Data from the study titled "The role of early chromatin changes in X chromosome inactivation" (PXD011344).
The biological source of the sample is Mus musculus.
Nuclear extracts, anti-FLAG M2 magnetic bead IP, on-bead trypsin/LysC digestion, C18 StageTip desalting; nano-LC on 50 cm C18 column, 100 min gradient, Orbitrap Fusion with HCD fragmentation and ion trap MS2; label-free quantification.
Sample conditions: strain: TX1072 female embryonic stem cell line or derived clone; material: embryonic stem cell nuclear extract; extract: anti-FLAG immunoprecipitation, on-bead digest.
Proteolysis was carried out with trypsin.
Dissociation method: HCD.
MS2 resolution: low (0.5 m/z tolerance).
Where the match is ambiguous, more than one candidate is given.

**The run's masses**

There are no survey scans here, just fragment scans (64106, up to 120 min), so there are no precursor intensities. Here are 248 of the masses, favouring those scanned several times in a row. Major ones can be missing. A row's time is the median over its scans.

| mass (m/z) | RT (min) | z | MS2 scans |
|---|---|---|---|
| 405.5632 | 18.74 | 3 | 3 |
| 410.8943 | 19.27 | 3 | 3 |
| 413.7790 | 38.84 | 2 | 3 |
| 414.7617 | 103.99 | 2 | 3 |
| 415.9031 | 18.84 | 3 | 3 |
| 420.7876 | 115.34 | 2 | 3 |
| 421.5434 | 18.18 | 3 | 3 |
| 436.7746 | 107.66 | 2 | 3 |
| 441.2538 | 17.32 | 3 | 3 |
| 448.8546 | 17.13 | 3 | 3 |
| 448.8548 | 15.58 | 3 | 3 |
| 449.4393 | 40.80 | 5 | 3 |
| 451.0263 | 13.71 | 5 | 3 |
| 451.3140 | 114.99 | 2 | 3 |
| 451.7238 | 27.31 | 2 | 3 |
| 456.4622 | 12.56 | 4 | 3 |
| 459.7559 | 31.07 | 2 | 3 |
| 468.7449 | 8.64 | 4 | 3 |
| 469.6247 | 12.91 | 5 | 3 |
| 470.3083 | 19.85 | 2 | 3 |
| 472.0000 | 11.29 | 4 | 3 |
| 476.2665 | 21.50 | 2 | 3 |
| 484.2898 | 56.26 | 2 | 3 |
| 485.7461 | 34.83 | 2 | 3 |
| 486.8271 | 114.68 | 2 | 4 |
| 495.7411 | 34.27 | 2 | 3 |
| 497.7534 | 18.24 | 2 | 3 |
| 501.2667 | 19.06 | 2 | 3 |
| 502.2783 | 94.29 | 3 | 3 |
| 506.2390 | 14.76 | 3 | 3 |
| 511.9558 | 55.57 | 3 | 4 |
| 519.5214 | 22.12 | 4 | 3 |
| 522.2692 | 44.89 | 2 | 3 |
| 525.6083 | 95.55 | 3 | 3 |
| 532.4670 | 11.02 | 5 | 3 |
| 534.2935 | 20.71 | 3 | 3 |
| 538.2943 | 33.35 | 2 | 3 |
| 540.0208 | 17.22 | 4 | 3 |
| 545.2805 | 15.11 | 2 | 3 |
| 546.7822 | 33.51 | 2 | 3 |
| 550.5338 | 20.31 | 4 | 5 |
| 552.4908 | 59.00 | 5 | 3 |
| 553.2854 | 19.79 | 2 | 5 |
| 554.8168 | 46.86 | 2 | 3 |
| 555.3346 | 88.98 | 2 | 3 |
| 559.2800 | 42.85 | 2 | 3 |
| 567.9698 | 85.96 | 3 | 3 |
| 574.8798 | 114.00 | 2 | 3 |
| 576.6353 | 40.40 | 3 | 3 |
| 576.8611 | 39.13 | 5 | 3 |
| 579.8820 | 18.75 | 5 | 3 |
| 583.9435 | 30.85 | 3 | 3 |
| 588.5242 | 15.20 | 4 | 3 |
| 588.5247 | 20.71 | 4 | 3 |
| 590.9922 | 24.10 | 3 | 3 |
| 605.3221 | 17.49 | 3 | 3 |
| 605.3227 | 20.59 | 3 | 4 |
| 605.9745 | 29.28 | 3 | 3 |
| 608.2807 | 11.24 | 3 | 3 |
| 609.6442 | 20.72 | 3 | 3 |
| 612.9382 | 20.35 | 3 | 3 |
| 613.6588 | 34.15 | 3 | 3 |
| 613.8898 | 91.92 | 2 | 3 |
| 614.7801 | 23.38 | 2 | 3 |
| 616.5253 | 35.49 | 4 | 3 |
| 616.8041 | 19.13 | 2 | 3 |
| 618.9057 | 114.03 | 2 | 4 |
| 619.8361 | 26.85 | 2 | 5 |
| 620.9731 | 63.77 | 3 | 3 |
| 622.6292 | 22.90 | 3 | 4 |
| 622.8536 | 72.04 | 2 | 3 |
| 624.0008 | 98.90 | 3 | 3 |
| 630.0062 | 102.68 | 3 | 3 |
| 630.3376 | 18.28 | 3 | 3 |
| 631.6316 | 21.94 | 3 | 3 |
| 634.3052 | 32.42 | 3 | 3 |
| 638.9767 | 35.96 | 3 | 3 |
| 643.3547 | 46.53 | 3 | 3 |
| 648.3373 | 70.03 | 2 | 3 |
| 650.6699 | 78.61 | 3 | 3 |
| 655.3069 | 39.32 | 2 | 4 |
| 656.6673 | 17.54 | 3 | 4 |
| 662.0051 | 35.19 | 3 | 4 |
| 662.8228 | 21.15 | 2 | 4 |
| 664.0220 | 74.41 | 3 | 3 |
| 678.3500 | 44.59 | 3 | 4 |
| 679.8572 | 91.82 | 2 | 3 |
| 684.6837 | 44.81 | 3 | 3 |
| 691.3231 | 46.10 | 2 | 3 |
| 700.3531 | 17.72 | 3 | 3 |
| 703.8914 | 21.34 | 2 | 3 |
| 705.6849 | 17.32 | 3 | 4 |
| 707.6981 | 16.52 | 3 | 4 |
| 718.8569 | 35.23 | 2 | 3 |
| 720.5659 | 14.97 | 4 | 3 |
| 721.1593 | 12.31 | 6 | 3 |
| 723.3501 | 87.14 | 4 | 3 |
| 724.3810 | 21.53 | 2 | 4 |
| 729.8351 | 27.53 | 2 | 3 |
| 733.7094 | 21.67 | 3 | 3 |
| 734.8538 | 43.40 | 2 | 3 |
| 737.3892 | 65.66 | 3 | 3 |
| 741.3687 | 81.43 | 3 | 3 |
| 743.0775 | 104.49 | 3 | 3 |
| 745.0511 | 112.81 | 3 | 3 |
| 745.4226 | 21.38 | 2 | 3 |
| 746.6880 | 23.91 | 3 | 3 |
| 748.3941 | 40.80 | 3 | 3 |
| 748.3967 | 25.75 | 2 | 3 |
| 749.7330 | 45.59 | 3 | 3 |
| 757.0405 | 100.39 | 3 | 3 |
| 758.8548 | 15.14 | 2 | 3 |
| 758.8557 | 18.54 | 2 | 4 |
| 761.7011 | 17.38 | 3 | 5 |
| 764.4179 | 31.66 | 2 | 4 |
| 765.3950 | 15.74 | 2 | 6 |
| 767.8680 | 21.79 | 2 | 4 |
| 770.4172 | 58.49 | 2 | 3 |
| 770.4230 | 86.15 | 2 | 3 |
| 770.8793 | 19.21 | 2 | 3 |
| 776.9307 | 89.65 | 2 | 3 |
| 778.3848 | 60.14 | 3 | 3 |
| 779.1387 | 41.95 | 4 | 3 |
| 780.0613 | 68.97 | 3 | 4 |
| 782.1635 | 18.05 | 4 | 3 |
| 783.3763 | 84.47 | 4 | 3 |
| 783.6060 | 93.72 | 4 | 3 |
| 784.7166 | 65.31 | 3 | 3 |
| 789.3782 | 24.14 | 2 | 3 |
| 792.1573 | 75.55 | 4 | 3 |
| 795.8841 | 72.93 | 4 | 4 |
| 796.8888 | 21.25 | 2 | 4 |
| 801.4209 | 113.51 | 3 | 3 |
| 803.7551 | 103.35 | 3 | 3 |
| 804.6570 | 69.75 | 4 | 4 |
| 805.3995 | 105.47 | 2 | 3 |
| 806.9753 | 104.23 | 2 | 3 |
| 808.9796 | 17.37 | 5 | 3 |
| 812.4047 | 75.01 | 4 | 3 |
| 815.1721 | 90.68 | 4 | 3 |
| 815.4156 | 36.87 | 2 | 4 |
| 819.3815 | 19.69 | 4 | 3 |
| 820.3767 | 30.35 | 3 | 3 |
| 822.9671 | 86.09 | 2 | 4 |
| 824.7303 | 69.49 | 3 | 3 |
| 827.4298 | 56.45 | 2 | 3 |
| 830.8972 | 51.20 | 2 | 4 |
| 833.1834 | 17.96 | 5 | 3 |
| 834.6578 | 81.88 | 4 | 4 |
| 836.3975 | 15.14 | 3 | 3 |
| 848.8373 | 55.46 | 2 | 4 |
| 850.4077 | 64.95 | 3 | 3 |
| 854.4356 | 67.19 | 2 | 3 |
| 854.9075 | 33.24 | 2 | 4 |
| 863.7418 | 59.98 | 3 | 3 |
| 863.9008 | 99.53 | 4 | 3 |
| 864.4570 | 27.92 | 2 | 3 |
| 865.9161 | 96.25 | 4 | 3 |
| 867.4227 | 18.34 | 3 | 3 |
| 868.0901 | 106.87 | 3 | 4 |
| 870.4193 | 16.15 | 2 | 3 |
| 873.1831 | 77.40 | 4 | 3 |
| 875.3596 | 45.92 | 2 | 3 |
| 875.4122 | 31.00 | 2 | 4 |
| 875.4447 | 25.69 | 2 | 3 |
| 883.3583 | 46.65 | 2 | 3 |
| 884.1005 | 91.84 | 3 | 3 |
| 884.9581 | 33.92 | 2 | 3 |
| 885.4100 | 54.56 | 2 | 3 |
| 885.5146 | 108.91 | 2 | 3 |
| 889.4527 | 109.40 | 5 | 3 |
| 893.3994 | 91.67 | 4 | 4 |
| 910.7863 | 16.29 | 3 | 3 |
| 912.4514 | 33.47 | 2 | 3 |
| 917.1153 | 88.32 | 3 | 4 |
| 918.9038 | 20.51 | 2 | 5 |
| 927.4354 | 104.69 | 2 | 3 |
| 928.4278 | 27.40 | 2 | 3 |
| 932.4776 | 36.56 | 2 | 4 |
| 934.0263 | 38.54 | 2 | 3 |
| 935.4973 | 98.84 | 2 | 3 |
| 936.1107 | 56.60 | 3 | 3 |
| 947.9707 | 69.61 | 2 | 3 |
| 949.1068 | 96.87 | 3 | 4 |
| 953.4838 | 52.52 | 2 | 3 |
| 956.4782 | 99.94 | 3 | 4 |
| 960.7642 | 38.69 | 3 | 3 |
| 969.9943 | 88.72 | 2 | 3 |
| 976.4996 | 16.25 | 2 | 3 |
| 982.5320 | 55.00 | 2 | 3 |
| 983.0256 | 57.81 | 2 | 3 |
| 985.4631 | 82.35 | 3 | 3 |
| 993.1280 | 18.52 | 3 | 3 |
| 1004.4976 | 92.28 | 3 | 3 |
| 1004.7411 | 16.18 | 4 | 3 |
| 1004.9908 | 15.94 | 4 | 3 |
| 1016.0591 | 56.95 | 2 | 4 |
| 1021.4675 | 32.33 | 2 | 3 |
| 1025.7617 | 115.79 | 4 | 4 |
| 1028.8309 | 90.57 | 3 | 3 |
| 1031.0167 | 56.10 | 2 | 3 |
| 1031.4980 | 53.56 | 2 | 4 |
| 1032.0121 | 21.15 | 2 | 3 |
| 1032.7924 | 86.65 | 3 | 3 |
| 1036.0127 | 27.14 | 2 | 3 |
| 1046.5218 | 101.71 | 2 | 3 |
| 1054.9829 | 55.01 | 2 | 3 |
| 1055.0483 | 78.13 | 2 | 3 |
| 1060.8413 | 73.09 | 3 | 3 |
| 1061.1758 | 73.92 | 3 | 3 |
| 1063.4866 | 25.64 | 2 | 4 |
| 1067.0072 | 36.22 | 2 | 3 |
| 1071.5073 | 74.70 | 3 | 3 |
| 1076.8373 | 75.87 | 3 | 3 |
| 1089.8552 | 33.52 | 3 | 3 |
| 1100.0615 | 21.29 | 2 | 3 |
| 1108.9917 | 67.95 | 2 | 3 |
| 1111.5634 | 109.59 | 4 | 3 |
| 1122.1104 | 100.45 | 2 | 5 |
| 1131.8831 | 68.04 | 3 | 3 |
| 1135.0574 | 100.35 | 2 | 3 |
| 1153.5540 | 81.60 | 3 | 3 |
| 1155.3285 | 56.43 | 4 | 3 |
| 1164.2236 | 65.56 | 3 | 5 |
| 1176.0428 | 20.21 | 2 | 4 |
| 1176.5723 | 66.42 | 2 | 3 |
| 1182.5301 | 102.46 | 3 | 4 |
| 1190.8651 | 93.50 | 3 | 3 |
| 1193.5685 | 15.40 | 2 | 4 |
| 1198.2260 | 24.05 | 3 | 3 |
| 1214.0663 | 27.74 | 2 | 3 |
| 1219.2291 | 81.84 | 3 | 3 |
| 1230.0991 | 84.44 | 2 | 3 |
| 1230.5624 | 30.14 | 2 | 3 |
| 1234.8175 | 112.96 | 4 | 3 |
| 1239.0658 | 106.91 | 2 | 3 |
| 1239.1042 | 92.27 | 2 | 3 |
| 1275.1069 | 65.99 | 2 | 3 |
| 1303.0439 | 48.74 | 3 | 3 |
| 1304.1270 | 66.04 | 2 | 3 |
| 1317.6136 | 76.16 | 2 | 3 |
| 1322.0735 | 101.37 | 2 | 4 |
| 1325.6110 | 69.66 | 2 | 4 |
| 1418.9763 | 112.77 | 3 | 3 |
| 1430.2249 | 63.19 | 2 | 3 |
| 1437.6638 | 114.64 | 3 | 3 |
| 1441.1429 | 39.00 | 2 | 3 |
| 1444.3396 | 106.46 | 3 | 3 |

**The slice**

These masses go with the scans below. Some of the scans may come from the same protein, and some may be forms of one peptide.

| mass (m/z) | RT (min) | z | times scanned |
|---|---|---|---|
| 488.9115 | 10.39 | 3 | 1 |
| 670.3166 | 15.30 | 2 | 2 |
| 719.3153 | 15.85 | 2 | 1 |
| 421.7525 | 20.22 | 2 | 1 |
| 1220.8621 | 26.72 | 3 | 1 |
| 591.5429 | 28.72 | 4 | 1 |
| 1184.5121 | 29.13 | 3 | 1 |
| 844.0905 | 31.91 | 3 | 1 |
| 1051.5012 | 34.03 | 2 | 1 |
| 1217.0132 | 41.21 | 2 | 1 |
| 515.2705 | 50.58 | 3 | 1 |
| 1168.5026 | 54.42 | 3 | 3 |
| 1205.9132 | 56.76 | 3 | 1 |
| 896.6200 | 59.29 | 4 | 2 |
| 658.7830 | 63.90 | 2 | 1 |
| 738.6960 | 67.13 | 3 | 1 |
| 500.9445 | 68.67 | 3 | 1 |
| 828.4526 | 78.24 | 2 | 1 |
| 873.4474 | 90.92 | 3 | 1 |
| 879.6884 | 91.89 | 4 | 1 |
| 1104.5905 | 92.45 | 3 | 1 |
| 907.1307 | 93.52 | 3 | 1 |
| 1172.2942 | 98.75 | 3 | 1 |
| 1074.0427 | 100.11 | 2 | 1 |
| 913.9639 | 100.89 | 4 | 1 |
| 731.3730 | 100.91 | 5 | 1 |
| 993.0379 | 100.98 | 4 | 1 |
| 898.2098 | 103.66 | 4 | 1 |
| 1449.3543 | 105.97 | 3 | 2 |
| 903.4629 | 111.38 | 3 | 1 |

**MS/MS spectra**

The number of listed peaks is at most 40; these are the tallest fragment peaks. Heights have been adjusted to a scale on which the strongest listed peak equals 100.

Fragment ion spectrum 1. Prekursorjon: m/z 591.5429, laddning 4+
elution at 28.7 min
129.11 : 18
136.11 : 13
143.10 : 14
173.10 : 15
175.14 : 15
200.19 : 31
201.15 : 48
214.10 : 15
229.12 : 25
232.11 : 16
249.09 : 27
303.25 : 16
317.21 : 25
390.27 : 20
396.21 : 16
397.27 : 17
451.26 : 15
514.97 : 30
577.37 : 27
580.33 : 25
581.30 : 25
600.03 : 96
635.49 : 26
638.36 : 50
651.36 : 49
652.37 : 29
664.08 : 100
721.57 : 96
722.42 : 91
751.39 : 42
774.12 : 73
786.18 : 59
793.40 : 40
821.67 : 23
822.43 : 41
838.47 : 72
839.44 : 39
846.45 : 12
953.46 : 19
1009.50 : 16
Identified fragments: 175.14 (y1 +R) | 232.11 (y2 +G) | 390.27 (y4 +TG) | 514.97 (y9^2) | 600.03 (y11^2 +GL) | 635.49 (y12^2 +A) | 664.08 (y13^2 +G) | 721.57 (y14^2 +D) | 786.18 (y15^2 +E) | 821.67 (y16^2 +A) | 638.36 (y19^3 +EAA) | 451.26 (b3 +RFF) | 580.33 (b4 +E) | 651.36 (b5 +A) | 793.40 (b7 +AA) | 397.27 (b7^2) | 214.10 (y2-18) | 129.11 (a1) | 1009.50 (a9)
Ranking:
1) RFFEAAAEDGAGLQRQPETGGR: near certain
Source protein: MISP family member 3 (Misp3, A0A087WQ89)

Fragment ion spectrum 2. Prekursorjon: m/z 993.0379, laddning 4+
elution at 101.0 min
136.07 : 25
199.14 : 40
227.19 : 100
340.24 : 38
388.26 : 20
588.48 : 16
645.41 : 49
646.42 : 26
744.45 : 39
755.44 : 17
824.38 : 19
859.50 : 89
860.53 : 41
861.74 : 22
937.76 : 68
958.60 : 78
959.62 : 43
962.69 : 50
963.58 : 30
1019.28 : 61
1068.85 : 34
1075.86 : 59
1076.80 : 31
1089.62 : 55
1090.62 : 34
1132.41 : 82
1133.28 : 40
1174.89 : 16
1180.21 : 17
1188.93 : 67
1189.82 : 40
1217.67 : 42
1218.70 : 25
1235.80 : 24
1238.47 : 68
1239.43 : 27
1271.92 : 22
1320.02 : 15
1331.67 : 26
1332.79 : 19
Identified fragments: 388.26 (y3 +LQK) | 588.48 (y5 +SL) | 645.41 (y6 +G) | 744.45 (y7 +V) | 859.50 (y8 +D) | 958.60 (y9 +V) | 1089.62 (y10 +M) | 1217.67 (y12 +GA) | 1331.67 (y13 +N) | 1174.89 (y22^2) | 227.19 (b2 +LL) | 340.24 (b3 +L) | 1075.86 (b20^2) | 1132.41 (b21^2 +L) | 755.44 (b21^3) | 1188.93 (b22^2 +I) | 1238.47 (b23^2 +V) | 1320.02 (b24^2 +Y) | 199.14 (a2) | 136.07 (imm. Y) | 646.42 (y6 M+1) | 860.53 (y8 M+1) | 959.62 (y9 M+1) | 1090.62 (y10 M+1) | 1218.70 (y12 M+1) | 1332.79 (y13 M+1)
Ranking:
1) LLLPTPTIKQESKDGEENVGLIVYNGAMVDVGSLLQK: very likely
Source protein: Cell division cycle and apoptosis regulator protein 1 (Ccar1, Q8CH18)

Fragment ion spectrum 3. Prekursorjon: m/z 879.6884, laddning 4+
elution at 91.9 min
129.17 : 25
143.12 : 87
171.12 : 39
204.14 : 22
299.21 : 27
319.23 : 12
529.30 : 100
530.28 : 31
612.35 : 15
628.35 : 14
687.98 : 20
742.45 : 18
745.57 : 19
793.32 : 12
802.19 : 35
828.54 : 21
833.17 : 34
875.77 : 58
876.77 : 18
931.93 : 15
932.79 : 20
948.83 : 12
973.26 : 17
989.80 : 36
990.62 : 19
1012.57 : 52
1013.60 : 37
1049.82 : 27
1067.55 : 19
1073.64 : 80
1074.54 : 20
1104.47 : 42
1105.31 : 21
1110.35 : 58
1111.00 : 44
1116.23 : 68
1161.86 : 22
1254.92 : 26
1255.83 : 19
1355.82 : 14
Identified fragments: 204.14 (y2 +GK) | 319.23 (y3 +D) | 529.30 (y5 +PL) | 628.35 (y6 +V) | 828.54 (y8 +SL) | 1012.57 (y10 +PS) | 687.98 (y13^2 +YAK) | 745.57 (y14^2 +D) | 802.19 (y15^2 +I) | 875.77 (y16^2 +F) | 931.93 (y17^2 +L) | 989.80 (y18^2 +D) | 1104.47 (y20^2 +TQ) | 1161.86 (y21^2 +D) | 1254.92 (y22^2 +W) | 1049.82 (y28^3) | 1073.64 (y29^3 +A) | 1116.23 (y30^3 +Q) | 171.12 (b2 +AV) | 299.21 (b3 +Q) | 129.17 (y1-18) | 143.12 (a2) | 1067.55 (y29-18^3 or y29-17^3) | 530.28 (y5 M+1) | 1013.60 (y10 M+1)
Ranking:
1) AVQADDAHTVWDTQDLFIDYAKPSSLVPLDGK: near certain
Source protein: HAUS augmin-like complex, subunit 6 (Haus6, Q6NV99)

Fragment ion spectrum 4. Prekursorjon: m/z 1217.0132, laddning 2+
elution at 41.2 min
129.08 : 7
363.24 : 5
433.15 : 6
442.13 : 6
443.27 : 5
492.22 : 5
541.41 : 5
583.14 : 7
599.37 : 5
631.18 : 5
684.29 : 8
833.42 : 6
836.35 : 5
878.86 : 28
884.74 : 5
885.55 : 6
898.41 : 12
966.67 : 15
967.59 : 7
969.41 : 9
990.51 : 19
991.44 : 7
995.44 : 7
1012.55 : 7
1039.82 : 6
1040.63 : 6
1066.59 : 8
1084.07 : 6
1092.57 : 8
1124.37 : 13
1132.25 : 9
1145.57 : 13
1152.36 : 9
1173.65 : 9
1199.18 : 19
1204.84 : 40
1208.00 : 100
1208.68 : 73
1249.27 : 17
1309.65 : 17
Identified fragments: 583.14 (y5) | 684.29 (y6 +T) | 898.41 (y8 +TL) | 969.41 (y9 +A) | 1208.68 (y12 +PAA) | 1309.65 (y13 +T) | 1173.65 (y23^2) | 433.15 (b4) | 995.44 (b10) | 1124.37 (b11 +E) | 129.08 (y1-18) | 631.18 (b6-18) | 833.42 (b8-18) | 492.22 (a5) | 1208.00 (precursor-18^2)
Ranking:
1) SSEESESDSGETPAAATLTTS(ph)PAK: likely
2) SSEESESDSGETPAAATLTT(ph)SPAK: long shot
The peaks do not settle the modification site.
Source protein: Treacle protein (Tcof1, O08784)

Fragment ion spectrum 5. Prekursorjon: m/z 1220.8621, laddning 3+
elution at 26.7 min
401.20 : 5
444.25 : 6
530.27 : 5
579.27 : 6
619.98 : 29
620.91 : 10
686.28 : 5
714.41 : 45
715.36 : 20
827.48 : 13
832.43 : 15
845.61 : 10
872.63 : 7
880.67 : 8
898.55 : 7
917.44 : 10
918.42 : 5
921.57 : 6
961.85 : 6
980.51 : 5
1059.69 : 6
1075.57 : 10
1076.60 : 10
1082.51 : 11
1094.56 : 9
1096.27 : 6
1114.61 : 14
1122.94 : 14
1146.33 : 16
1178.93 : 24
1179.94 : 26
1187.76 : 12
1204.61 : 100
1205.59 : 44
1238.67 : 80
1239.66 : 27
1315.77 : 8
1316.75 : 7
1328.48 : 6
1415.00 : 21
Identified fragments: 530.27 (y5) | 714.41 (y7 +PS) | 845.61 (y8 +M) | 1075.57 (y10 +TE) | 1415.00 (y27^2) | 832.43 (b9) | 1114.61 (b12 +PGK) | 961.85 (b20^2) | 827.48 (y8-18) | 686.28 (b8-18) | 715.36 (y7 M+1)
Ranking:
1) TGSSATQAQPGKTEDSDSSSEESDSDTEMPSAQAIK at M+1: toss-up
Source protein: Treacle protein (Tcof1, O08784), if the peptide is right

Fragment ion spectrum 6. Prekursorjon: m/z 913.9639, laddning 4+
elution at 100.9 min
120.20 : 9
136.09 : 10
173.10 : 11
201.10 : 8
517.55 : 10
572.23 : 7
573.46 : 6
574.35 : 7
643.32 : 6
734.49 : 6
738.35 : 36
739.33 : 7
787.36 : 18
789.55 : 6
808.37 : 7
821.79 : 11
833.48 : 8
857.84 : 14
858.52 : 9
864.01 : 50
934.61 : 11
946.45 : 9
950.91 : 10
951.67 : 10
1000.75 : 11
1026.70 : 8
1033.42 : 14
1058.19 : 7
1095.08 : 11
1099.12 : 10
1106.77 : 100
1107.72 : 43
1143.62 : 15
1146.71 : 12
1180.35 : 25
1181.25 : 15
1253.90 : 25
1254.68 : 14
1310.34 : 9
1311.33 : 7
Identified fragments: 789.55 (y13^2) | 857.84 (y14^2 +H) | 950.91 (y15^2 +W) | 1000.75 (y16^2 +V) | 1058.19 (y17^2 +D) | 1106.77 (y18^2 +P) | 738.35 (y18^3) | 1180.35 (y19^2 +F) | 787.36 (y19^3) | 1253.90 (y20^2 +F) | 1310.34 (y21^2 +L) | 201.10 (b2 +TV) | 734.49 (b7) | 934.61 (b9 +TV) | 1033.42 (b10 +V) | 517.55 (b10^2) | 1146.71 (b11 +L) | 173.10 (a2) | 120.20 (imm. F)
Ranking:
1) TVPAHVETVVLFFPDVWHCLPTRSEWETLSR at M+1: long shot
Source protein: Cell division cycle and apoptosis regulator protein 1 (Ccar1, Q8CH18), if the peptide is right

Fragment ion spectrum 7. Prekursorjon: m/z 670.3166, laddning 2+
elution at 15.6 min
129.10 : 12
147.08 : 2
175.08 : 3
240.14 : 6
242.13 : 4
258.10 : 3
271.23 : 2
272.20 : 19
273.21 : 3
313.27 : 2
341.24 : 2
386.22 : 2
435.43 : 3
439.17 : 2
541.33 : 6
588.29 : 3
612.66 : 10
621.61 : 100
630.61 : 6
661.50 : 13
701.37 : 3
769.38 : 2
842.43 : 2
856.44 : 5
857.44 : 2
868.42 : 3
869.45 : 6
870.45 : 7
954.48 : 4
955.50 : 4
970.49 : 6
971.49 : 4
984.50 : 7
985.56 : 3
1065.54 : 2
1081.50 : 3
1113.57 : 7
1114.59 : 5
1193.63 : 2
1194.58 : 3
Identified fragments: 175.08 (y1 +R) | 272.20 (y2 +P) | 439.17 (y3 +S(ph)) | 954.48 (y8) | 258.10 (b2 +KE) | 386.22 (b3 +Q) | 588.29 (b5 +SD) | 701.37 (b6 +I) | 341.24 (y3-98) | 541.33 (y5-98) | 271.23 (y5-98^2) | 769.38 (y7-98) | 856.44 (y8-98) | 984.50 (y9-98) | 1065.54 (y9-17) | 1113.57 (y10-98) | 1193.63 (y10-18) | 1194.58 (y10-17) | 240.14 (b2-18) | 970.49 (b9-98) | 621.61 (precursor-98^2) | 661.50 (precursor-18^2) | 857.44 (y8-98 M+1) | 971.49 (b9-98 M+1) | 985.56 (y9-98 M+1) | 1114.59 (y10-98 M+1)
Ranking:
1) KEQSDISIS(ph)PR: very likely
Source protein: Arginine/serine-rich coiled-coil protein 2 (Rsrc2, S4R2L4)

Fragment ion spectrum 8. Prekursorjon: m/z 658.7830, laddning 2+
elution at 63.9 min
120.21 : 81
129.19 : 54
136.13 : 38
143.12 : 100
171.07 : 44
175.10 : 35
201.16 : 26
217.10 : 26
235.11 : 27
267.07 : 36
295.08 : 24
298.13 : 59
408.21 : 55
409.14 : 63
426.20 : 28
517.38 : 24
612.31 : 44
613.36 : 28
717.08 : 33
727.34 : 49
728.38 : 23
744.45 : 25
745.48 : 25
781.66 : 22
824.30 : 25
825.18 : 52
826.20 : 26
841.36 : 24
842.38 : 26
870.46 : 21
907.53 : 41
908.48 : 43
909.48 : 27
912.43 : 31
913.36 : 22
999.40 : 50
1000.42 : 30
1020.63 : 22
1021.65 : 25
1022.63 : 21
Identified fragments: 298.13 (y2 +C(triox)K) | 426.20 (y3 +Q) | 612.31 (y4 +W) | 727.34 (y5 +D) | 841.36 (y6 +N) | 912.43 (y7 +A) | 999.40 (y8 +S) | 171.07 (b2 +GL) | 129.19 (y1-18) | 408.21 (y3-18) | 409.14 (y3-17) | 824.30 (y6-17) | 143.12 (a2) | 120.21 (imm. F) | 728.38 (y5 M+1) | 913.36 (y7 M+1) | 1000.42 (y8 M+1)
Ranking:
1) GLFSANDWQC(triox)K: very likely
Source protein: Zinc finger Ran-binding domain-containing protein 2 (Zranb2, Q9R020)

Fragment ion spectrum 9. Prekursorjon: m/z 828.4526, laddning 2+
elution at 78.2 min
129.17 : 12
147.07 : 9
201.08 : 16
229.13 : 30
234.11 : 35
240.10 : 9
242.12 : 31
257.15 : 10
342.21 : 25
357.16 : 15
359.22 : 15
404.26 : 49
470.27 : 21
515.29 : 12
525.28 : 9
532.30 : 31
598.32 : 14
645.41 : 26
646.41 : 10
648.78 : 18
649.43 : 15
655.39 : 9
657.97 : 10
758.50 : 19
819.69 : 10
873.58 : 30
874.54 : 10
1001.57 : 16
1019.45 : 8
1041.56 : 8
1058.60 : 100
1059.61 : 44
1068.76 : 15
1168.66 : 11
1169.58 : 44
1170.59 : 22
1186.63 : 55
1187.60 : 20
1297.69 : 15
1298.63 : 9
Identified fragments: 147.07 (y1 +K) | 234.11 (y2 +S) | 404.26 (y4 +GL) | 532.30 (y5 +Q) | 645.41 (y6 +L) | 758.50 (y7 +L) | 873.58 (y8 +D) | 1001.57 (y9 +Q) | 1058.60 (y10 +G) | 1186.63 (y11 +Q) | 657.97 (y12^2 +Q) | 229.13 (b2 +LD) | 342.21 (b3 +L) | 470.27 (b4 +Q) | 598.32 (b5 +Q) | 655.39 (b6 +G) | 129.17 (y1-18) | 515.29 (y5-17) | 1041.56 (y10-17) | 1168.66 (y11-18) | 1169.58 (y11-17) | 1297.69 (y12-17) | 201.08 (a2) | 819.69 (precursor-18^2) | 646.41 (y6 M+1) | 874.54 (y8 M+1) | 1059.61 (y10 M+1) | 1170.59 (y11-17 M+1) | 1187.60 (y11 M+1) | 1298.63 (y12-17 M+1)
Ranking:
1) LDLQQGQDLLQGLSK: near certain
Source protein: Putative helicase MOV-10 (Mov10, P23249)

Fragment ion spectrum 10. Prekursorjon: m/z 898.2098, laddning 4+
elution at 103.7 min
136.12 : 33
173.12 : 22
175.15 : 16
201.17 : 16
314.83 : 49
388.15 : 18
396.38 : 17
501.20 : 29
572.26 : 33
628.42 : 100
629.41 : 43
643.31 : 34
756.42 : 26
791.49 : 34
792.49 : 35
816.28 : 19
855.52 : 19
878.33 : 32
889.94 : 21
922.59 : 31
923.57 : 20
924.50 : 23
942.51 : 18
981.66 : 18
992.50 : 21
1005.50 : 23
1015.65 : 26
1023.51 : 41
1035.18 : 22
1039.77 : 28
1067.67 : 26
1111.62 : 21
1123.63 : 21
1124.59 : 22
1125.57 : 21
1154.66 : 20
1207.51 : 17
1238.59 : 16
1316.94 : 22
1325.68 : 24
Identified fragments: -
Ranking: unknown

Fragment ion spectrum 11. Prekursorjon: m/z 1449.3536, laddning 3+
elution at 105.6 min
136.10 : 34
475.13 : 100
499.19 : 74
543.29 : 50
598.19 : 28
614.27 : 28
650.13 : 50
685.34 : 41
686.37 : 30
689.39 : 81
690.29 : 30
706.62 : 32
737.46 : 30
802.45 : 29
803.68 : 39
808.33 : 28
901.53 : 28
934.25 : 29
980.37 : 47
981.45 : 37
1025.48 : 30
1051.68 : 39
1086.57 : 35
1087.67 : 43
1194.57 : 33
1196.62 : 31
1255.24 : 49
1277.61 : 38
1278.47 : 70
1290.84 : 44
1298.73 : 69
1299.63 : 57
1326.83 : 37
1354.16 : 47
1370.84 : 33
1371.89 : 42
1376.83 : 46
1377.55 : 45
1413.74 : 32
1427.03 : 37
Identified fragments: -
Ranking: none found

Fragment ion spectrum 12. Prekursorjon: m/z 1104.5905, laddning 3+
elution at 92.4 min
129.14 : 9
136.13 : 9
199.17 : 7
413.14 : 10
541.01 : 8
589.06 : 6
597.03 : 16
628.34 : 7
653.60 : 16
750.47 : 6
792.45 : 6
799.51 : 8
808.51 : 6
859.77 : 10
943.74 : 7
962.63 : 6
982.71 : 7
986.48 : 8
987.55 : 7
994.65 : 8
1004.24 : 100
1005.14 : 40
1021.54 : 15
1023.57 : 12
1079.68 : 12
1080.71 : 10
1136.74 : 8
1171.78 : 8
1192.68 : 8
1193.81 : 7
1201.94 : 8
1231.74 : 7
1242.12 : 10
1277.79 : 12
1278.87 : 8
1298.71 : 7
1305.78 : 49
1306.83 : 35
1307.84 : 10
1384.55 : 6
Identified fragments: 413.14 (y7^2) | 1021.54 (y9 +PV) | 1136.74 (y10 +D) | 1384.55 (y12 +TF) | 1004.24 (y18^2) | 986.48 (y27^3) | 1079.68 (b10) | 1192.68 (b11 +L) | 597.03 (b11^2) | 1305.78 (b12 +L) | 653.60 (b12^2) | 750.47 (b14^2 +PP) | 859.77 (b16^2 +MS) | 129.14 (y1-18) | 808.51 (y7-17) | 199.17 (a2) | 1277.79 (a12) | 1023.57 (y28-18^3 or y28-17^3) | 136.13 (imm. Y) | 1080.71 (b10 M+1) | 1193.81 (b11 M+1) | 1306.83 (b12 M+1)
Ranking:
1) LIKDRPAAVDLLPPMSPLTFDPVSEEVYAK: very likely
Source protein: HAUS augmin-like complex, subunit 6 (Haus6, Q6NV99)

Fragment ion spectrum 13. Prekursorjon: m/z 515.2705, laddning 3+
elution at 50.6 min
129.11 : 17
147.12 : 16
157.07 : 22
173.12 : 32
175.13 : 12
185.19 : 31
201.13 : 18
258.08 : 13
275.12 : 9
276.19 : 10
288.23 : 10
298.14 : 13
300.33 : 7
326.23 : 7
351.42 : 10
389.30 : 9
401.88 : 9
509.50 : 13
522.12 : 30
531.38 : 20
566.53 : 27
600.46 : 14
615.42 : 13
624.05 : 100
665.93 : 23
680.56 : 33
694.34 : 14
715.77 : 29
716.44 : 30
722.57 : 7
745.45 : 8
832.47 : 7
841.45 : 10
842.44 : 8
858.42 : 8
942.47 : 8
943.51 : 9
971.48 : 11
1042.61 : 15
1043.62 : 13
Identified fragments: 147.12 (y1 +K) | 276.19 (y2 +E) | 389.30 (y3 +L) | 745.45 (y7) | 566.53 (y10^2 +TER) | 624.05 (y11^2 +D) | 680.56 (y12^2 +I) | 715.77 (y13^2 +A) | 185.19 (b2 +(ac)-AA) | 298.14 (b3 +I) | 971.48 (b9) | 129.11 (y1-18) | 157.07 (a2) | 258.08 (y2-18 or b5^2) | 509.50 (precursor-18^3)
Ranking:
1) (ac)-AAIDTERDGLALEK: near certain
Source protein: Arginine/serine-rich coiled-coil protein 2 (Rsrc2, S4R2L4)

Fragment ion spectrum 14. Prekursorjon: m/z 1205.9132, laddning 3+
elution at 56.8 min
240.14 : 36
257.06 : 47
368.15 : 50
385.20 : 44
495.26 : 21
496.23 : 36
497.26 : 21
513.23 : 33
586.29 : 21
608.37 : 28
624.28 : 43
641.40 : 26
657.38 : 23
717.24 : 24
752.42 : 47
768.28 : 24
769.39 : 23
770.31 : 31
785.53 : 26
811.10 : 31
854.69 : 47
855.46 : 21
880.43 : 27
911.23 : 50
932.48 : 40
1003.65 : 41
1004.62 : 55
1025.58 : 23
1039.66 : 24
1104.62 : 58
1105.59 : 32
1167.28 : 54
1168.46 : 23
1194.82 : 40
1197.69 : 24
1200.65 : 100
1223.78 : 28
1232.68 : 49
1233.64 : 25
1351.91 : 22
Identified fragments: 586.29 (y5) | 657.38 (y6 +A) | 785.53 (y7 +Q) | 932.48 (y8 +F) | 1003.65 (y9 +A) | 1104.62 (y10 +T) | 1232.68 (y11 +Q) | 717.24 (y13^2 +SL) | 811.10 (y15^2 +ST) | 854.69 (y16^2 +S) | 911.23 (y17^2 +L) | 1039.66 (y19^2 +AW) | 385.20 (b3 +QQQ) | 513.23 (b4 +Q) | 641.40 (b5 +Q) | 1025.58 (b8 +QQQ) | 240.14 (b2-17) | 495.26 (b4-18) | 496.23 (b4-17) | 624.28 (b5-17) | 752.42 (b6-17) | 880.43 (b7-17) | 1105.59 (y10 M+1) | 1233.64 (y11 M+1)
Ranking:
1) QQQQQQQQQQQEAWLSSTSLQTAFQANHSTK: near certain
Source protein: GRB10-interacting GYF protein 1 (Gigyf1, Q99MR1)

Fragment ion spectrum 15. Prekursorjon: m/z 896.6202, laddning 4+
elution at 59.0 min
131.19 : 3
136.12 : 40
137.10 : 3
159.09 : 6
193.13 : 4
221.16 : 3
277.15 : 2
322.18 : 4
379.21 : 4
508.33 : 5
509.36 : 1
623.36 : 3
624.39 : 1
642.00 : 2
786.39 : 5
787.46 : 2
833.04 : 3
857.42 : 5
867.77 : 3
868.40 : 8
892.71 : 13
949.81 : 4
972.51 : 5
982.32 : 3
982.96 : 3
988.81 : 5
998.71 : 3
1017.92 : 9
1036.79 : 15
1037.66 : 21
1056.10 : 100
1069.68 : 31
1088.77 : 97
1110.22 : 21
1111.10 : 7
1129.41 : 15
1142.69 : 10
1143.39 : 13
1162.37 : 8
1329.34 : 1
Identified fragments: 508.33 (y4) | 623.36 (y5 +D) | 786.39 (y6 +Y) | 972.51 (y8 +GE) | 1037.66 (y16^2) | 159.09 (b2 +TG) | 322.18 (b3 +Y) | 1110.22 (y28-98^3) | 131.19 (a2) | 1142.69 (y18-18^2 or y28^3) | 136.12 (imm. Y) | 509.36 (y4 M+1) | 624.39 (y5 M+1) | 787.46 (y6 M+1)
Ranking:
1) TGYGGGFNERENVEYIEREES(ph)DGEYDEFGR: toss-up
2) TGYGGGFNERENVEY(ph)IEREESDGEYDEFGR: long shot
The peaks do not settle the modification site.
Source protein: Zinc finger Ran-binding domain-containing protein 2 (Zranb2, Q9R020), if the peptide is right

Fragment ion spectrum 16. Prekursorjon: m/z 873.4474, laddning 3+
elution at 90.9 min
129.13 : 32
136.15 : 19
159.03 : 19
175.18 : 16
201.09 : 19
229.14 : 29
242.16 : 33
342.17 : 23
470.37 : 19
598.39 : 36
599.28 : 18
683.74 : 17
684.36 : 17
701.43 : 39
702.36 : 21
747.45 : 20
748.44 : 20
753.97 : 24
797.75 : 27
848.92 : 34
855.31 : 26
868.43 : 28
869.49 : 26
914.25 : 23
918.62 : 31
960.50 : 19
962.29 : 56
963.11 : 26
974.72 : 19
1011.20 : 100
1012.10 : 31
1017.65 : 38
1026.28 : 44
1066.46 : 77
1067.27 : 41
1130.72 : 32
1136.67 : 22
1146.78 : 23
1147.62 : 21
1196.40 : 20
Compared with scan 9, this peptide measures about 962.43 Da heavier. Shared peaks include that scan's b2, b3, b4 and b5.
Identified fragments: 175.18 (y1 +R) | 701.43 (y7) | 868.43 (y8 +S(ph)) | 683.74 (y13^2) | 918.62 (y17^2) | 1011.20 (y19^2 +GQ) | 797.75 (y22^3 +LQQ) | 229.14 (b2 +LD) | 342.17 (b3 +L) | 470.37 (b4 +Q) | 598.39 (b5 +Q) | 962.29 (y19-98^2) | 1026.28 (y20-98^2) | 1146.78 (y22-98^2) | 1136.67 (b21-18^2) | 201.09 (a2) | 599.28 (b5 M+1) | 702.36 (y7 M+1)
Ranking:
1) LDLQQGQDLLQGLSKLS(ph)PSTSGPR: very likely
Source protein: Putative helicase MOV-10 (Mov10, P23249)

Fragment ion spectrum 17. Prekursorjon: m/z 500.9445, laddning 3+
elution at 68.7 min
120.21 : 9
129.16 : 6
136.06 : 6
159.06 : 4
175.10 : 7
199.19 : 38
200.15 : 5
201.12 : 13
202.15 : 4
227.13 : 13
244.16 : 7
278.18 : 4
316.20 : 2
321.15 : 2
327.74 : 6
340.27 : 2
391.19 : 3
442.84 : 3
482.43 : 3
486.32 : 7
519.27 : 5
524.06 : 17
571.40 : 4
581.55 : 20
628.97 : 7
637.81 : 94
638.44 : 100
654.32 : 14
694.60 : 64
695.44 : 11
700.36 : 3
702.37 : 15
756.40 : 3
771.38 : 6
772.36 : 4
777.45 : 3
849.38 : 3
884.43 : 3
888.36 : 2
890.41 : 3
Identified fragments: 175.10 (y1 +R) | 278.18 (y2 +C) | 391.19 (y3 +I) | 519.27 (y4 +Q) | 777.45 (y6 +EE) | 890.41 (y7 +L) | 524.06 (y8^2 +R) | 581.55 (y9^2 +D) | 637.81 (y10^2 +L) | 694.60 (y11^2 +L) | 227.13 (b2 +LL) | 340.27 (b3 +L) | 199.19 (a2)
Ranking:
1) LLLDRLEEQICR: near certain
Source protein: HAUS augmin-like complex, subunit 6 (Haus6, Q6NV99)

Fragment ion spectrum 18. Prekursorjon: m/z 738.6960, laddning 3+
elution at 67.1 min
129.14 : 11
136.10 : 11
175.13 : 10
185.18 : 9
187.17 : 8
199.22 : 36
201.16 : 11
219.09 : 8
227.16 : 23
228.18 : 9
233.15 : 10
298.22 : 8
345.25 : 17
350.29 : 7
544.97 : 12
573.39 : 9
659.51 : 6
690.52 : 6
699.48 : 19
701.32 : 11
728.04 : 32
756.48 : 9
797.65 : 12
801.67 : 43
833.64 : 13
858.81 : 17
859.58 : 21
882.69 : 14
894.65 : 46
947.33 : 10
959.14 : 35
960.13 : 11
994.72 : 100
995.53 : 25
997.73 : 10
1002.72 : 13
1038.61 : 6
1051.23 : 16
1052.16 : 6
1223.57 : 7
Identified fragments: 175.13 (y1 +R) | 345.25 (y3 +GL) | 573.39 (y5 +LD) | 544.97 (y9^2) | 699.48 (y12^2 +PPD) | 728.04 (y13^2 +G) | 801.67 (y14^2 +F) | 858.81 (y15^2 +D) | 894.65 (y16^2 +A) | 959.14 (y17^2 +E) | 994.72 (y18^2 +A) | 1051.23 (y19^2 +L) | 701.32 (y19^3) | 227.16 (b2 +LL) | 298.22 (b3 +A) | 690.52 (y12-18^2) | 199.22 (a2)
Ranking:
1) LLAEADFGPPDERDDLDGLR: near certain
Source protein: Putative ribosome-binding factor A, mitochondrial (Rbfa, Q6P3B9)

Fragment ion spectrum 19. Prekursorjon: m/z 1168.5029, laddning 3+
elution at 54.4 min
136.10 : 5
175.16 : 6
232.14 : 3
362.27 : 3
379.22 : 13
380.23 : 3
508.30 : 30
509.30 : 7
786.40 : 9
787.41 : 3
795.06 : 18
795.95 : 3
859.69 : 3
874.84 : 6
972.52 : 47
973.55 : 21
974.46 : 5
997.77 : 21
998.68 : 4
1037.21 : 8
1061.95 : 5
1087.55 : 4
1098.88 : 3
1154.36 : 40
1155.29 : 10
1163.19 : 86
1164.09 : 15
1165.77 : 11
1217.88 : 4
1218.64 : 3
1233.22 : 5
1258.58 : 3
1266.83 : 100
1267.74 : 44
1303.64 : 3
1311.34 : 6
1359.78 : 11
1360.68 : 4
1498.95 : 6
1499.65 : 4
Identified fragments: 175.16 (y1 +R) | 232.14 (y2 +G) | 508.30 (y4 +EF) | 786.40 (y6 +YD) | 972.52 (y8 +GE) | 1087.55 (y9 +D) | 1303.64 (y11 +ES) | 795.06 (y13^2 +RE) | 859.69 (y14^2 +E) | 997.77 (y16^2 +YI) | 1061.95 (y17^2 +E) | 1233.22 (y20^2 +ENV) | 1311.34 (y21^2 +R) | 1165.77 (b20^2) | 1266.83 (b22^2 +SD) | 1359.78 (b24^2 +GE) | 1498.95 (b26^2 +YD) | 362.27 (y3-17) | 379.22 (y3 or b4) | 136.10 (imm. Y) | 509.30 (y4 M+1) | 787.41 (y6 M+1) | 973.55 (y8 M+1)
Ranking:
1) TGYGGGFNERENVEYIEREESDGEYDEFGR: near certain
Source protein: Zinc finger Ran-binding domain-containing protein 2 (Zranb2, Q9R020)

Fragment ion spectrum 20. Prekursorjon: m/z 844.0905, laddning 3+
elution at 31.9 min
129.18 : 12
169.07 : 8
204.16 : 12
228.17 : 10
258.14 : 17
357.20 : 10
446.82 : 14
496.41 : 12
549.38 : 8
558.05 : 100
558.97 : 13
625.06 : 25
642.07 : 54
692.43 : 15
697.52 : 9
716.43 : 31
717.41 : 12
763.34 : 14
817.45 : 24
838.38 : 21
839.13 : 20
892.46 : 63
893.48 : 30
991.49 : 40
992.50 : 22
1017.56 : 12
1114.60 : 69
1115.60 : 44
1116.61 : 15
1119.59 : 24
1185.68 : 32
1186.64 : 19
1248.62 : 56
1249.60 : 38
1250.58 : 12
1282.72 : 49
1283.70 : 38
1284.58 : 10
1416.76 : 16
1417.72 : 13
Identified fragments: 204.16 (y2 +GK) | 716.43 (y7) | 817.45 (y8 +T) | 1017.56 (y10 +SL) | 1114.60 (y11 +P) | 558.05 (y11^2) | 1185.68 (y12 +A) | 1282.72 (y13 +P) | 642.07 (y13^2) | 357.20 (b3 +RSI) | 692.43 (b6 +YGD) | 892.46 (b8 +AE) | 446.82 (b8^2) | 991.49 (b9 +V) | 496.41 (b9^2) | 1119.59 (b10 +Q) | 1248.62 (b11 +E) | 625.06 (b11^2) | 1416.76 (b13 +PA) | 697.52 (y14-18^2) | 549.38 (a5) | 129.18 (a1 or y1-18) | 763.34 (b7 or y22^3) | 838.38 (precursor-18^3) | 717.41 (y7 M+1) | 893.48 (b8 M+1) | 992.50 (b9 M+1) | 1115.60 (y11 M+1) | 1186.64 (y12 M+1) | 1249.60 (b11 M+1) | 1283.70 (y13 M+1) | 1417.72 (b13 M+1)
Ranking:
1) RSIYGDAEVQEPAPSLTPSRGDGK: near certain
Source protein: MISP family member 3 (Misp3, A0A087WQ89)

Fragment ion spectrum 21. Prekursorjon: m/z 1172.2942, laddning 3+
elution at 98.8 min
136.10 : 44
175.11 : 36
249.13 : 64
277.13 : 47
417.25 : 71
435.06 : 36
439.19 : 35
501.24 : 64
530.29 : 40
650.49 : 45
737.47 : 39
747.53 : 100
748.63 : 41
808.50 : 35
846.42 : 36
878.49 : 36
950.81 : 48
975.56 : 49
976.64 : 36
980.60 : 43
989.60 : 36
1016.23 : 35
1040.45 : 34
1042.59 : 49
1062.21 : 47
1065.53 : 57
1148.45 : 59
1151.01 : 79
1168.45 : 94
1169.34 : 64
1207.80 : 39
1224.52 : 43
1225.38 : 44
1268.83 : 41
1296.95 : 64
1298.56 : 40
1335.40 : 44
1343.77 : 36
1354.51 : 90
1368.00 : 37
Identified fragments: 650.49 (y6) | 747.53 (y7 +P) | 989.60 (y9 +NK) | 1168.45 (y21^2) | 1224.52 (y22^2 +L) | 1296.95 (y24^2 +GS) | 277.13 (b2 +YI) | 808.50 (b7) | 249.13 (a2) | 136.10 (imm. Y) | 748.63 (y7 M+1)
Ranking:
1) YIASIMENGSLNVYSVQALTQEINKPPPPLVK at M+1: toss-up
2) YIASIMENGSLNVYSVQALTQ(deam)EINKPPPPLVK: long shot
3) YIASIMENGSLNVYSVQ(deam)ALTQEINKPPPPLVK: long shot
Source protein: TBC1 domain family member 31 (Tbc1d31, Q6NXY1), if the peptide is right

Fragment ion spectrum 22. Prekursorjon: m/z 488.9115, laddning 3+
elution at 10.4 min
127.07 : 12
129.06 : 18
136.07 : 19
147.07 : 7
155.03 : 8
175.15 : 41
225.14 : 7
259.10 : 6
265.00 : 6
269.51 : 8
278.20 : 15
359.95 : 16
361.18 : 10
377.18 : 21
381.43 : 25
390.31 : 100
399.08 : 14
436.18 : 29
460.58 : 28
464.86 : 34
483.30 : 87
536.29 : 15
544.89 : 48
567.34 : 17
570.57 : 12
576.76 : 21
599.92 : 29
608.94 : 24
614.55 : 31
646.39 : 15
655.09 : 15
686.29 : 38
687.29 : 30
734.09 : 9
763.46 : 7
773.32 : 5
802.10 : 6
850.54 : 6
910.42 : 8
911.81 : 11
Identified fragments: 175.15 (y1 +R) | 278.20 (y4^2 +HSR) | 390.31 (y6^2 +SH) | 544.89 (y9^2 +PPD) | 377.18 (b3 +YGR) | 686.29 (b6 +PPD) | 773.32 (b7 +S) | 910.42 (b8 +H) | 381.43 (y6-18^2) | 483.30 (precursor-18^3) | 136.07 (imm. Y)
Ranking:
1) YGRPPDSHHSRR: near certain
Source protein: Serine/arginine-rich splicing factor 2 (Srsf2, Q62093)

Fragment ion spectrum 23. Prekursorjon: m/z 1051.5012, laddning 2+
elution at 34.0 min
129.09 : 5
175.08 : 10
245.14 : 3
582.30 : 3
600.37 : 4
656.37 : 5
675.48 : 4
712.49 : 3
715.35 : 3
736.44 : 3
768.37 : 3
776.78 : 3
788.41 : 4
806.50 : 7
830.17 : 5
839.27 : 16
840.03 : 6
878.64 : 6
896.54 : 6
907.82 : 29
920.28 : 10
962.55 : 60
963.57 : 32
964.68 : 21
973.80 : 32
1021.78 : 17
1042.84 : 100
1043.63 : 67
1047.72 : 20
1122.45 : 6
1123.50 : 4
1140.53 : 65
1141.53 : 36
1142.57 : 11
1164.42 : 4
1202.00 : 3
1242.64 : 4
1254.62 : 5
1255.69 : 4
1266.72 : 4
Identified fragments: 175.08 (y1 +R) | 736.44 (y5) | 962.55 (y7 +PE) | 1164.42 (y9 +SD) | 839.27 (y13^2) | 896.54 (y14^2 +D) | 582.30 (b4) | 1140.53 (b9) | 920.28 (b7-18) | 1122.45 (b9-18) | 1042.84 (precursor-18^2) | 963.57 (y7 M+1) | 1141.53 (b9 M+1)
Ranking:
1) YFDRINESDPEYLRER: very likely
Source protein: Gamma-adducin (Add3, Q9QYB5)

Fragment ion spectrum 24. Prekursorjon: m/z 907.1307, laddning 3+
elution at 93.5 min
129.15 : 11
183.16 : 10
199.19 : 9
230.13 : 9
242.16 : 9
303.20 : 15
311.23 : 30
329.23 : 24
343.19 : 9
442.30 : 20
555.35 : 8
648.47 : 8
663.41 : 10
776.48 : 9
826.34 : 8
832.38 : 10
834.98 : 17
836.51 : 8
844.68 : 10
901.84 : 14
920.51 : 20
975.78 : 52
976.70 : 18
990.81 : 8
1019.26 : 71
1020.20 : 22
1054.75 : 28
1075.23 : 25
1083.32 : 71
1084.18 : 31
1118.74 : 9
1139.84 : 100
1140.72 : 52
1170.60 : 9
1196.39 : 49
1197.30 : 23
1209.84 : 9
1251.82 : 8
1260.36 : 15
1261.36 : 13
Identified fragments: 663.41 (y5) | 776.48 (y6 +I) | 975.78 (y16^2) | 1019.26 (y17^2 +S) | 1083.32 (y18^2 +Q) | 1139.84 (y19^2 +L) | 1196.39 (y20^2 +I) | 1260.36 (y21^2 +Q) | 329.23 (b3 +VTQ) | 442.30 (b4 +I) | 555.35 (b5 +L) | 129.15 (y1-18) | 183.16 (b2-18) | 311.23 (b3-18) | 920.51 (b9-18)
Ranking:
1) VTQILQSPAFREDLECLIQEQMK: very likely
Source protein: Gamma-adducin (Add3, Q9QYB5)

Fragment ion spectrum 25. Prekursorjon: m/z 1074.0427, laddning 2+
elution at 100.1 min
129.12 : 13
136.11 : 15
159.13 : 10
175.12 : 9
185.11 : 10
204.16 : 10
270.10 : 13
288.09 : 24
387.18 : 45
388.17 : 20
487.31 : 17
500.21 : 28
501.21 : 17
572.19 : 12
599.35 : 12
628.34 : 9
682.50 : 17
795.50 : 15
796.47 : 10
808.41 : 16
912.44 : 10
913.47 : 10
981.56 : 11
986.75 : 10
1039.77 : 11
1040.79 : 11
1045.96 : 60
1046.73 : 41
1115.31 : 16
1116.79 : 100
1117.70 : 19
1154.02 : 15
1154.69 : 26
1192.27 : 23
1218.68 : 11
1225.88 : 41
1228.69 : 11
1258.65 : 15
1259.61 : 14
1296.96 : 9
Identified fragments: 175.12 (y1 +R) | 288.09 (y2 +L) | 387.18 (y3 +V) | 185.11 (b2 +IA) | 270.10 (y2-18) | 599.35 (y5-18) | 1228.69 (y11 or b11)
Ranking:
1) IAEHPEELPDPCAKETVLR: toss-up
Source protein: POM121 membrane glycoprotein-like 12 (Pom121l12, A0A1B0GSJ4), if the peptide is right

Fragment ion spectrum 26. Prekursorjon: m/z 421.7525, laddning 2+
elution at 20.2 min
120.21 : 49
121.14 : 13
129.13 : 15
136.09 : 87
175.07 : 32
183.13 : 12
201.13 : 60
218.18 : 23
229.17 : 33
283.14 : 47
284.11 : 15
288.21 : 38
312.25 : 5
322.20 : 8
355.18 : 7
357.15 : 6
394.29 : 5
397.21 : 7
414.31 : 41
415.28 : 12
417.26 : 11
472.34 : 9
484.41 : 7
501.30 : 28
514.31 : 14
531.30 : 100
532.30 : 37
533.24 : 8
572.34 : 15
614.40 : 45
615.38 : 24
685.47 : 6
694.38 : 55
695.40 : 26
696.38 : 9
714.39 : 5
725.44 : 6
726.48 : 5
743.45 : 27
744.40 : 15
Identified fragments: 218.18 (y2 +AK) | 414.31 (y4 +PV) | 501.30 (y5 +S) | 614.40 (y6 +L) | 743.45 (y7 +E) | 229.17 (b2 +VE) | 129.13 (y1-18) | 397.21 (y4-17) | 484.41 (y5-17) | 725.44 (y7-18) | 201.13 (a2) | 415.28 (y4 M+1) | 615.38 (y6 M+1) | 744.40 (y7 M+1)
Ranking:
1) VELSPVAK: near certain
Source protein: HAUS augmin-like complex, subunit 6 (Haus6, Q6NV99)

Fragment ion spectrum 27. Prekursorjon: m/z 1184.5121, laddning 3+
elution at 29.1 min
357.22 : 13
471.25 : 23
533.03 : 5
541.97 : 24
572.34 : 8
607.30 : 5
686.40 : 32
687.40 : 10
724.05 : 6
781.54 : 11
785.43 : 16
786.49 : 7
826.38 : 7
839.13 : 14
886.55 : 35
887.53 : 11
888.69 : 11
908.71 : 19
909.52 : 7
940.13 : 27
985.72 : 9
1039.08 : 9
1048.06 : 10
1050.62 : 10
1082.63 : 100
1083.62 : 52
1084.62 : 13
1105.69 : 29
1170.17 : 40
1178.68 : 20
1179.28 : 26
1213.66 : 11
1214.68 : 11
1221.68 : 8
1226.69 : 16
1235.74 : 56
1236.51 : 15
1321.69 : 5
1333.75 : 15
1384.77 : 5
Identified fragments: 471.25 (y4) | 572.34 (y5 +T) | 686.40 (y6 +N) | 785.43 (y7 +V) | 886.55 (y8 +T) | 985.72 (y9 +V) | 1082.63 (y10 +P) | 541.97 (y10^2) | 1213.66 (y11 +M) | 607.30 (y11^2) | 357.22 (b3 +AER) | 826.38 (b7) | 724.05 (b13^2) | 781.54 (b14^2 +D) | 839.13 (b15^2 +D) | 940.13 (b17^2 +SD) | 1048.06 (b19^2 +SE) | 1105.69 (b20^2 +D) | 1170.17 (b21^2 +E) | 1235.74 (b22^2 +M) | 1333.75 (b24^2 +PV) | 1039.08 (b19-18^2) | 1226.69 (b22-18^2) | 1178.68 (precursor-18^3) | 687.40 (y6 M+1) | 786.49 (y7 M+1) | 887.53 (y8 M+1) | 1083.62 (y10 M+1) | 1214.68 (y11 M+1)
Ranking:
1) AERPEKDSETSSEDDSDSEDEMPVTVNTPQAR: near certain
Source protein: Treacle protein (Tcof1, O08784)

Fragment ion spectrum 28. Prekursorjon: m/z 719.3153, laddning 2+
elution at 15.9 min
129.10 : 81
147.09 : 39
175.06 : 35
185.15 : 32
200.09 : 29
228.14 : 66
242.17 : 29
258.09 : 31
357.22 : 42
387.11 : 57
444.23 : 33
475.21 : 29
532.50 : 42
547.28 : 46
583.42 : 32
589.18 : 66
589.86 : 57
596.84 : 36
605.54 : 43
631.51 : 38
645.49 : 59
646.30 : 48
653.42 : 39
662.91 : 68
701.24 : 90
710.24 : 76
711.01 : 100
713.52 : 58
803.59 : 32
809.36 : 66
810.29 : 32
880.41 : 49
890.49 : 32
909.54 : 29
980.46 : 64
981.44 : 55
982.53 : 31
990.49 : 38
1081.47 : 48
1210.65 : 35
Identified fragments: -
Ranking: no peptide assigned

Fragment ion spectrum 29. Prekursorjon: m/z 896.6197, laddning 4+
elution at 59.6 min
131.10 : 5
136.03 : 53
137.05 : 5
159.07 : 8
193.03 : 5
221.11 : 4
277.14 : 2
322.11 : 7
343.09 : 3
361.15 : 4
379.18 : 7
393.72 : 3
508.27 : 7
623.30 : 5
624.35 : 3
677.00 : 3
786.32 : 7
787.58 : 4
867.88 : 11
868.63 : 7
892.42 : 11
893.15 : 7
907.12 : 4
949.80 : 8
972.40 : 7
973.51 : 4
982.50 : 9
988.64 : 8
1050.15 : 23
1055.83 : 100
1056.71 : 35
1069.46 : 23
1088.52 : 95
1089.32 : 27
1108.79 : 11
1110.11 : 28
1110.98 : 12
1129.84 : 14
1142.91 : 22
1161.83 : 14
Identified fragments: -
Ranking: not identified

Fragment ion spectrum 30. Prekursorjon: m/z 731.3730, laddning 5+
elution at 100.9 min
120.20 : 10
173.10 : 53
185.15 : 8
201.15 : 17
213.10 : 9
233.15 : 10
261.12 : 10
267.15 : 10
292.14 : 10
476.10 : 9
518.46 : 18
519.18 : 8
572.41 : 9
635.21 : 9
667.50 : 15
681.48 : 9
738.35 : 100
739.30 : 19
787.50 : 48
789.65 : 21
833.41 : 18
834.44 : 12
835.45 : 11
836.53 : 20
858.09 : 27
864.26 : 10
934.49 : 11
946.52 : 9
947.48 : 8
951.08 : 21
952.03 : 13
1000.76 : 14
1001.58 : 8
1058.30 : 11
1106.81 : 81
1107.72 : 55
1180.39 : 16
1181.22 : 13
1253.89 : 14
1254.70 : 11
Identified fragments: 476.10 (y4) | 681.48 (y11^2) | 789.65 (y13^2 +CL) | 858.09 (y14^2 +H) | 951.08 (y15^2 +W) | 1000.76 (y16^2 +V) | 667.50 (y16^3) | 1058.30 (y17^2 +D) | 1106.81 (y18^2 +P) | 738.35 (y18^3) | 1180.39 (y19^2 +F) | 787.50 (y19^3) | 1253.89 (y20^2 +F) | 201.15 (b2 +TV) | 185.15 (b4^2 +PA) | 934.49 (b9) | 173.10 (a2) | 120.20 (imm. F)
Ranking:
1) TVPAHVETVVLFFPDVWHCLPTRSEWETLSR at M+1: long shot
Source protein: Cell division cycle and apoptosis regulator protein 1 (Ccar1, Q8CH18), if the peptide is right

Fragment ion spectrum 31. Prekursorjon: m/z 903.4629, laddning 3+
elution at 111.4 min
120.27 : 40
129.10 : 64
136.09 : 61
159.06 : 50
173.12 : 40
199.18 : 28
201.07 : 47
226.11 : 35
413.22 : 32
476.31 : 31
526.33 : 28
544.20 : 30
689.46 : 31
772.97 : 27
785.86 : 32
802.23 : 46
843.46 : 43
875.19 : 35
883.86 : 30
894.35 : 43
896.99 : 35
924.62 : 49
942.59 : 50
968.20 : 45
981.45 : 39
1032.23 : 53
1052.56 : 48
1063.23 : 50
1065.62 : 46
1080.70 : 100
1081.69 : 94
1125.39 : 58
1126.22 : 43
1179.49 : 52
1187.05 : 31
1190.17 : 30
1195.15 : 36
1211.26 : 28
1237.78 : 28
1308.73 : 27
Identified fragments: 476.31 (y4) | 689.46 (y6 +NV) | 802.23 (y7 +L) | 1080.70 (y9 +YD) | 1179.49 (y10 +V) | 1308.73 (y11 +E) | 924.62 (y16^2) | 201.07 (b2 +SL) | 544.20 (b5 +TEL) | 1237.78 (b22^2) | 129.10 (y1-18) | 526.33 (b5-18) | 173.12 (a2) | 136.09 (imm. Y)
Ranking:
1) SLTELLCTPQVSQEVYDLNVELSK: very likely
Source protein: Putative ribosome-binding factor A, mitochondrial (Rbfa, Q6P3B9)

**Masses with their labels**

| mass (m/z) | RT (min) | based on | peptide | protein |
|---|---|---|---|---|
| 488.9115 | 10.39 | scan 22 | YGRPPDSHHSRR | Srsf2 |
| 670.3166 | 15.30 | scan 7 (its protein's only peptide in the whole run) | KEQSDISIS(ph)PR | Rsrc2 (rests on one peptide) |
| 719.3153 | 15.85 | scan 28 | not assigned | - |
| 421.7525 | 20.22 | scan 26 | VELSPVAK | Haus6 |
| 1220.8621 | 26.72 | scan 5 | TGSSATQAQPGKTEDSDSSSEESDSDTEMPSAQAIK at M+1 (uncertain) | Tcof1, if the peptide is right |
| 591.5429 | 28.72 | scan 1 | RFFEAAAEDGAGLQRQPETGGR | Misp3 |
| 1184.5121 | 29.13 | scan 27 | AERPEKDSETSSEDDSDSEDEMPVTVNTPQAR | Tcof1 |
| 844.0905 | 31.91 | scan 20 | RSIYGDAEVQEPAPSLTPSRGDGK | Misp3 |
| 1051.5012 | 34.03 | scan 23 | YFDRINESDPEYLRER | Add3 |
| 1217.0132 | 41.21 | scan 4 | SSEESESDSGETPAAATLTTS(ph)PAK (site uncertain) | Tcof1 |
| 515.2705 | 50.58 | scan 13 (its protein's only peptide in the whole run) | (ac)-AAIDTERDGLALEK | Rsrc2 (rests on one peptide) |
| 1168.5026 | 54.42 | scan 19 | TGYGGGFNERENVEYIEREESDGEYDEFGR | Zranb2 |
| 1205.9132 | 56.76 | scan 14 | QQQQQQQQQQQEAWLSSTSLQTAFQANHSTK | Gigyf1 |
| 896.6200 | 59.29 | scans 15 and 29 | TGYGGGFNERENVEYIEREES(ph)DGEYDEFGR (uncertain) | Zranb2, if the peptide is right |
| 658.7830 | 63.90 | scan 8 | GLFSANDWQC(triox)K | Zranb2 |
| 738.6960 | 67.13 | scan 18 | LLAEADFGPPDERDDLDGLR | Rbfa |
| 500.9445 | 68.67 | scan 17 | LLLDRLEEQICR | Haus6 |
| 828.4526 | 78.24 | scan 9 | LDLQQGQDLLQGLSK | Mov10 |
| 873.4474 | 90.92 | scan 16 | LDLQQGQDLLQGLSKLS(ph)PSTSGPR | Mov10 |
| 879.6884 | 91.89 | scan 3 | AVQADDAHTVWDTQDLFIDYAKPSSLVPLDGK | Haus6 |
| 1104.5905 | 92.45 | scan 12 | LIKDRPAAVDLLPPMSPLTFDPVSEEVYAK | Haus6 |
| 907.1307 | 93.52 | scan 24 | VTQILQSPAFREDLECLIQEQMK | Add3 |
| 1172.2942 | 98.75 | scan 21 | YIASIMENGSLNVYSVQALTQEINKPPPPLVK at M+1 (only a guess) | Tbc1d31, if the peptide is right |
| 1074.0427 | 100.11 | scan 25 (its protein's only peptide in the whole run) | IAEHPEELPDPCAKETVLR (only a guess) | Pom121l12, if the peptide is right (rests on one peptide) |
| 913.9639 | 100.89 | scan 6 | TVPAHVETVVLFFPDVWHCLPTRSEWETLSR at M+1 (only a guess) | Ccar1, if the peptide is right |
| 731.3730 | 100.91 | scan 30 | TVPAHVETVVLFFPDVWHCLPTRSEWETLSR at M+1 (only a guess) | Ccar1, if the peptide is right |
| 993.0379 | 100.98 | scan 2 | LLLPTPTIKQESKDGEENVGLIVYNGAMVDVGSLLQK | Ccar1 |
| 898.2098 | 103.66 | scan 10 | not assigned | - |
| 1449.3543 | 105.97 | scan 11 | not assigned | - |
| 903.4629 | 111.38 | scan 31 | SLTELLCTPQVSQEVYDLNVELSK | Rbfa |

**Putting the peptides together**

- Scans 1 and 20: 2 peptides of MISP family member 3 (Misp3, A0A087WQ89). These scans cover residues 101-122 and 165-188 of its 206 residues.
- Scans 3, 12, 17 and 26: 4 peptides of HAUS augmin-like complex, subunit 6 (Haus6, Q6NV99). These scans cover residues 278-289, 390-419 and 846-885 of its 933 residues.
- Scans 4 and 27: 2 peptides of Treacle protein (Tcof1, O08784). These scans cover residues 337-368 and 413-436 of its 1320 residues. Scan 5 may belong here too.
- Scans 7 and 13: 2 peptides of Arginine/serine-rich coiled-coil protein 2 (Rsrc2, S4R2L4). These scans cover residues 2-15 and 24-34 of its 434 residues.
- Scans 8 and 19: 2 peptides of Zinc finger Ran-binding domain-containing protein 2 (Zranb2, Q9R020). These scans cover residues 62-72 and 100-129 of its 330 residues. Scan 15 may belong here too.
- Scans 9 and 16: 2 peptides of Putative helicase MOV-10 (Mov10, P23249). These scans cover residues 954-977 of its 1004 residues.
- Scans 18 and 31: 2 peptides of Putative ribosome-binding factor A, mitochondrial (Rbfa, Q6P3B9). These scans cover residues 105-128 and 198-217 of its 350 residues.
- Scans 23 and 24: 2 peptides of Gamma-adducin (Add3, Q9QYB5). These scans cover residues 24-39 and 58-80 of its 706 residues.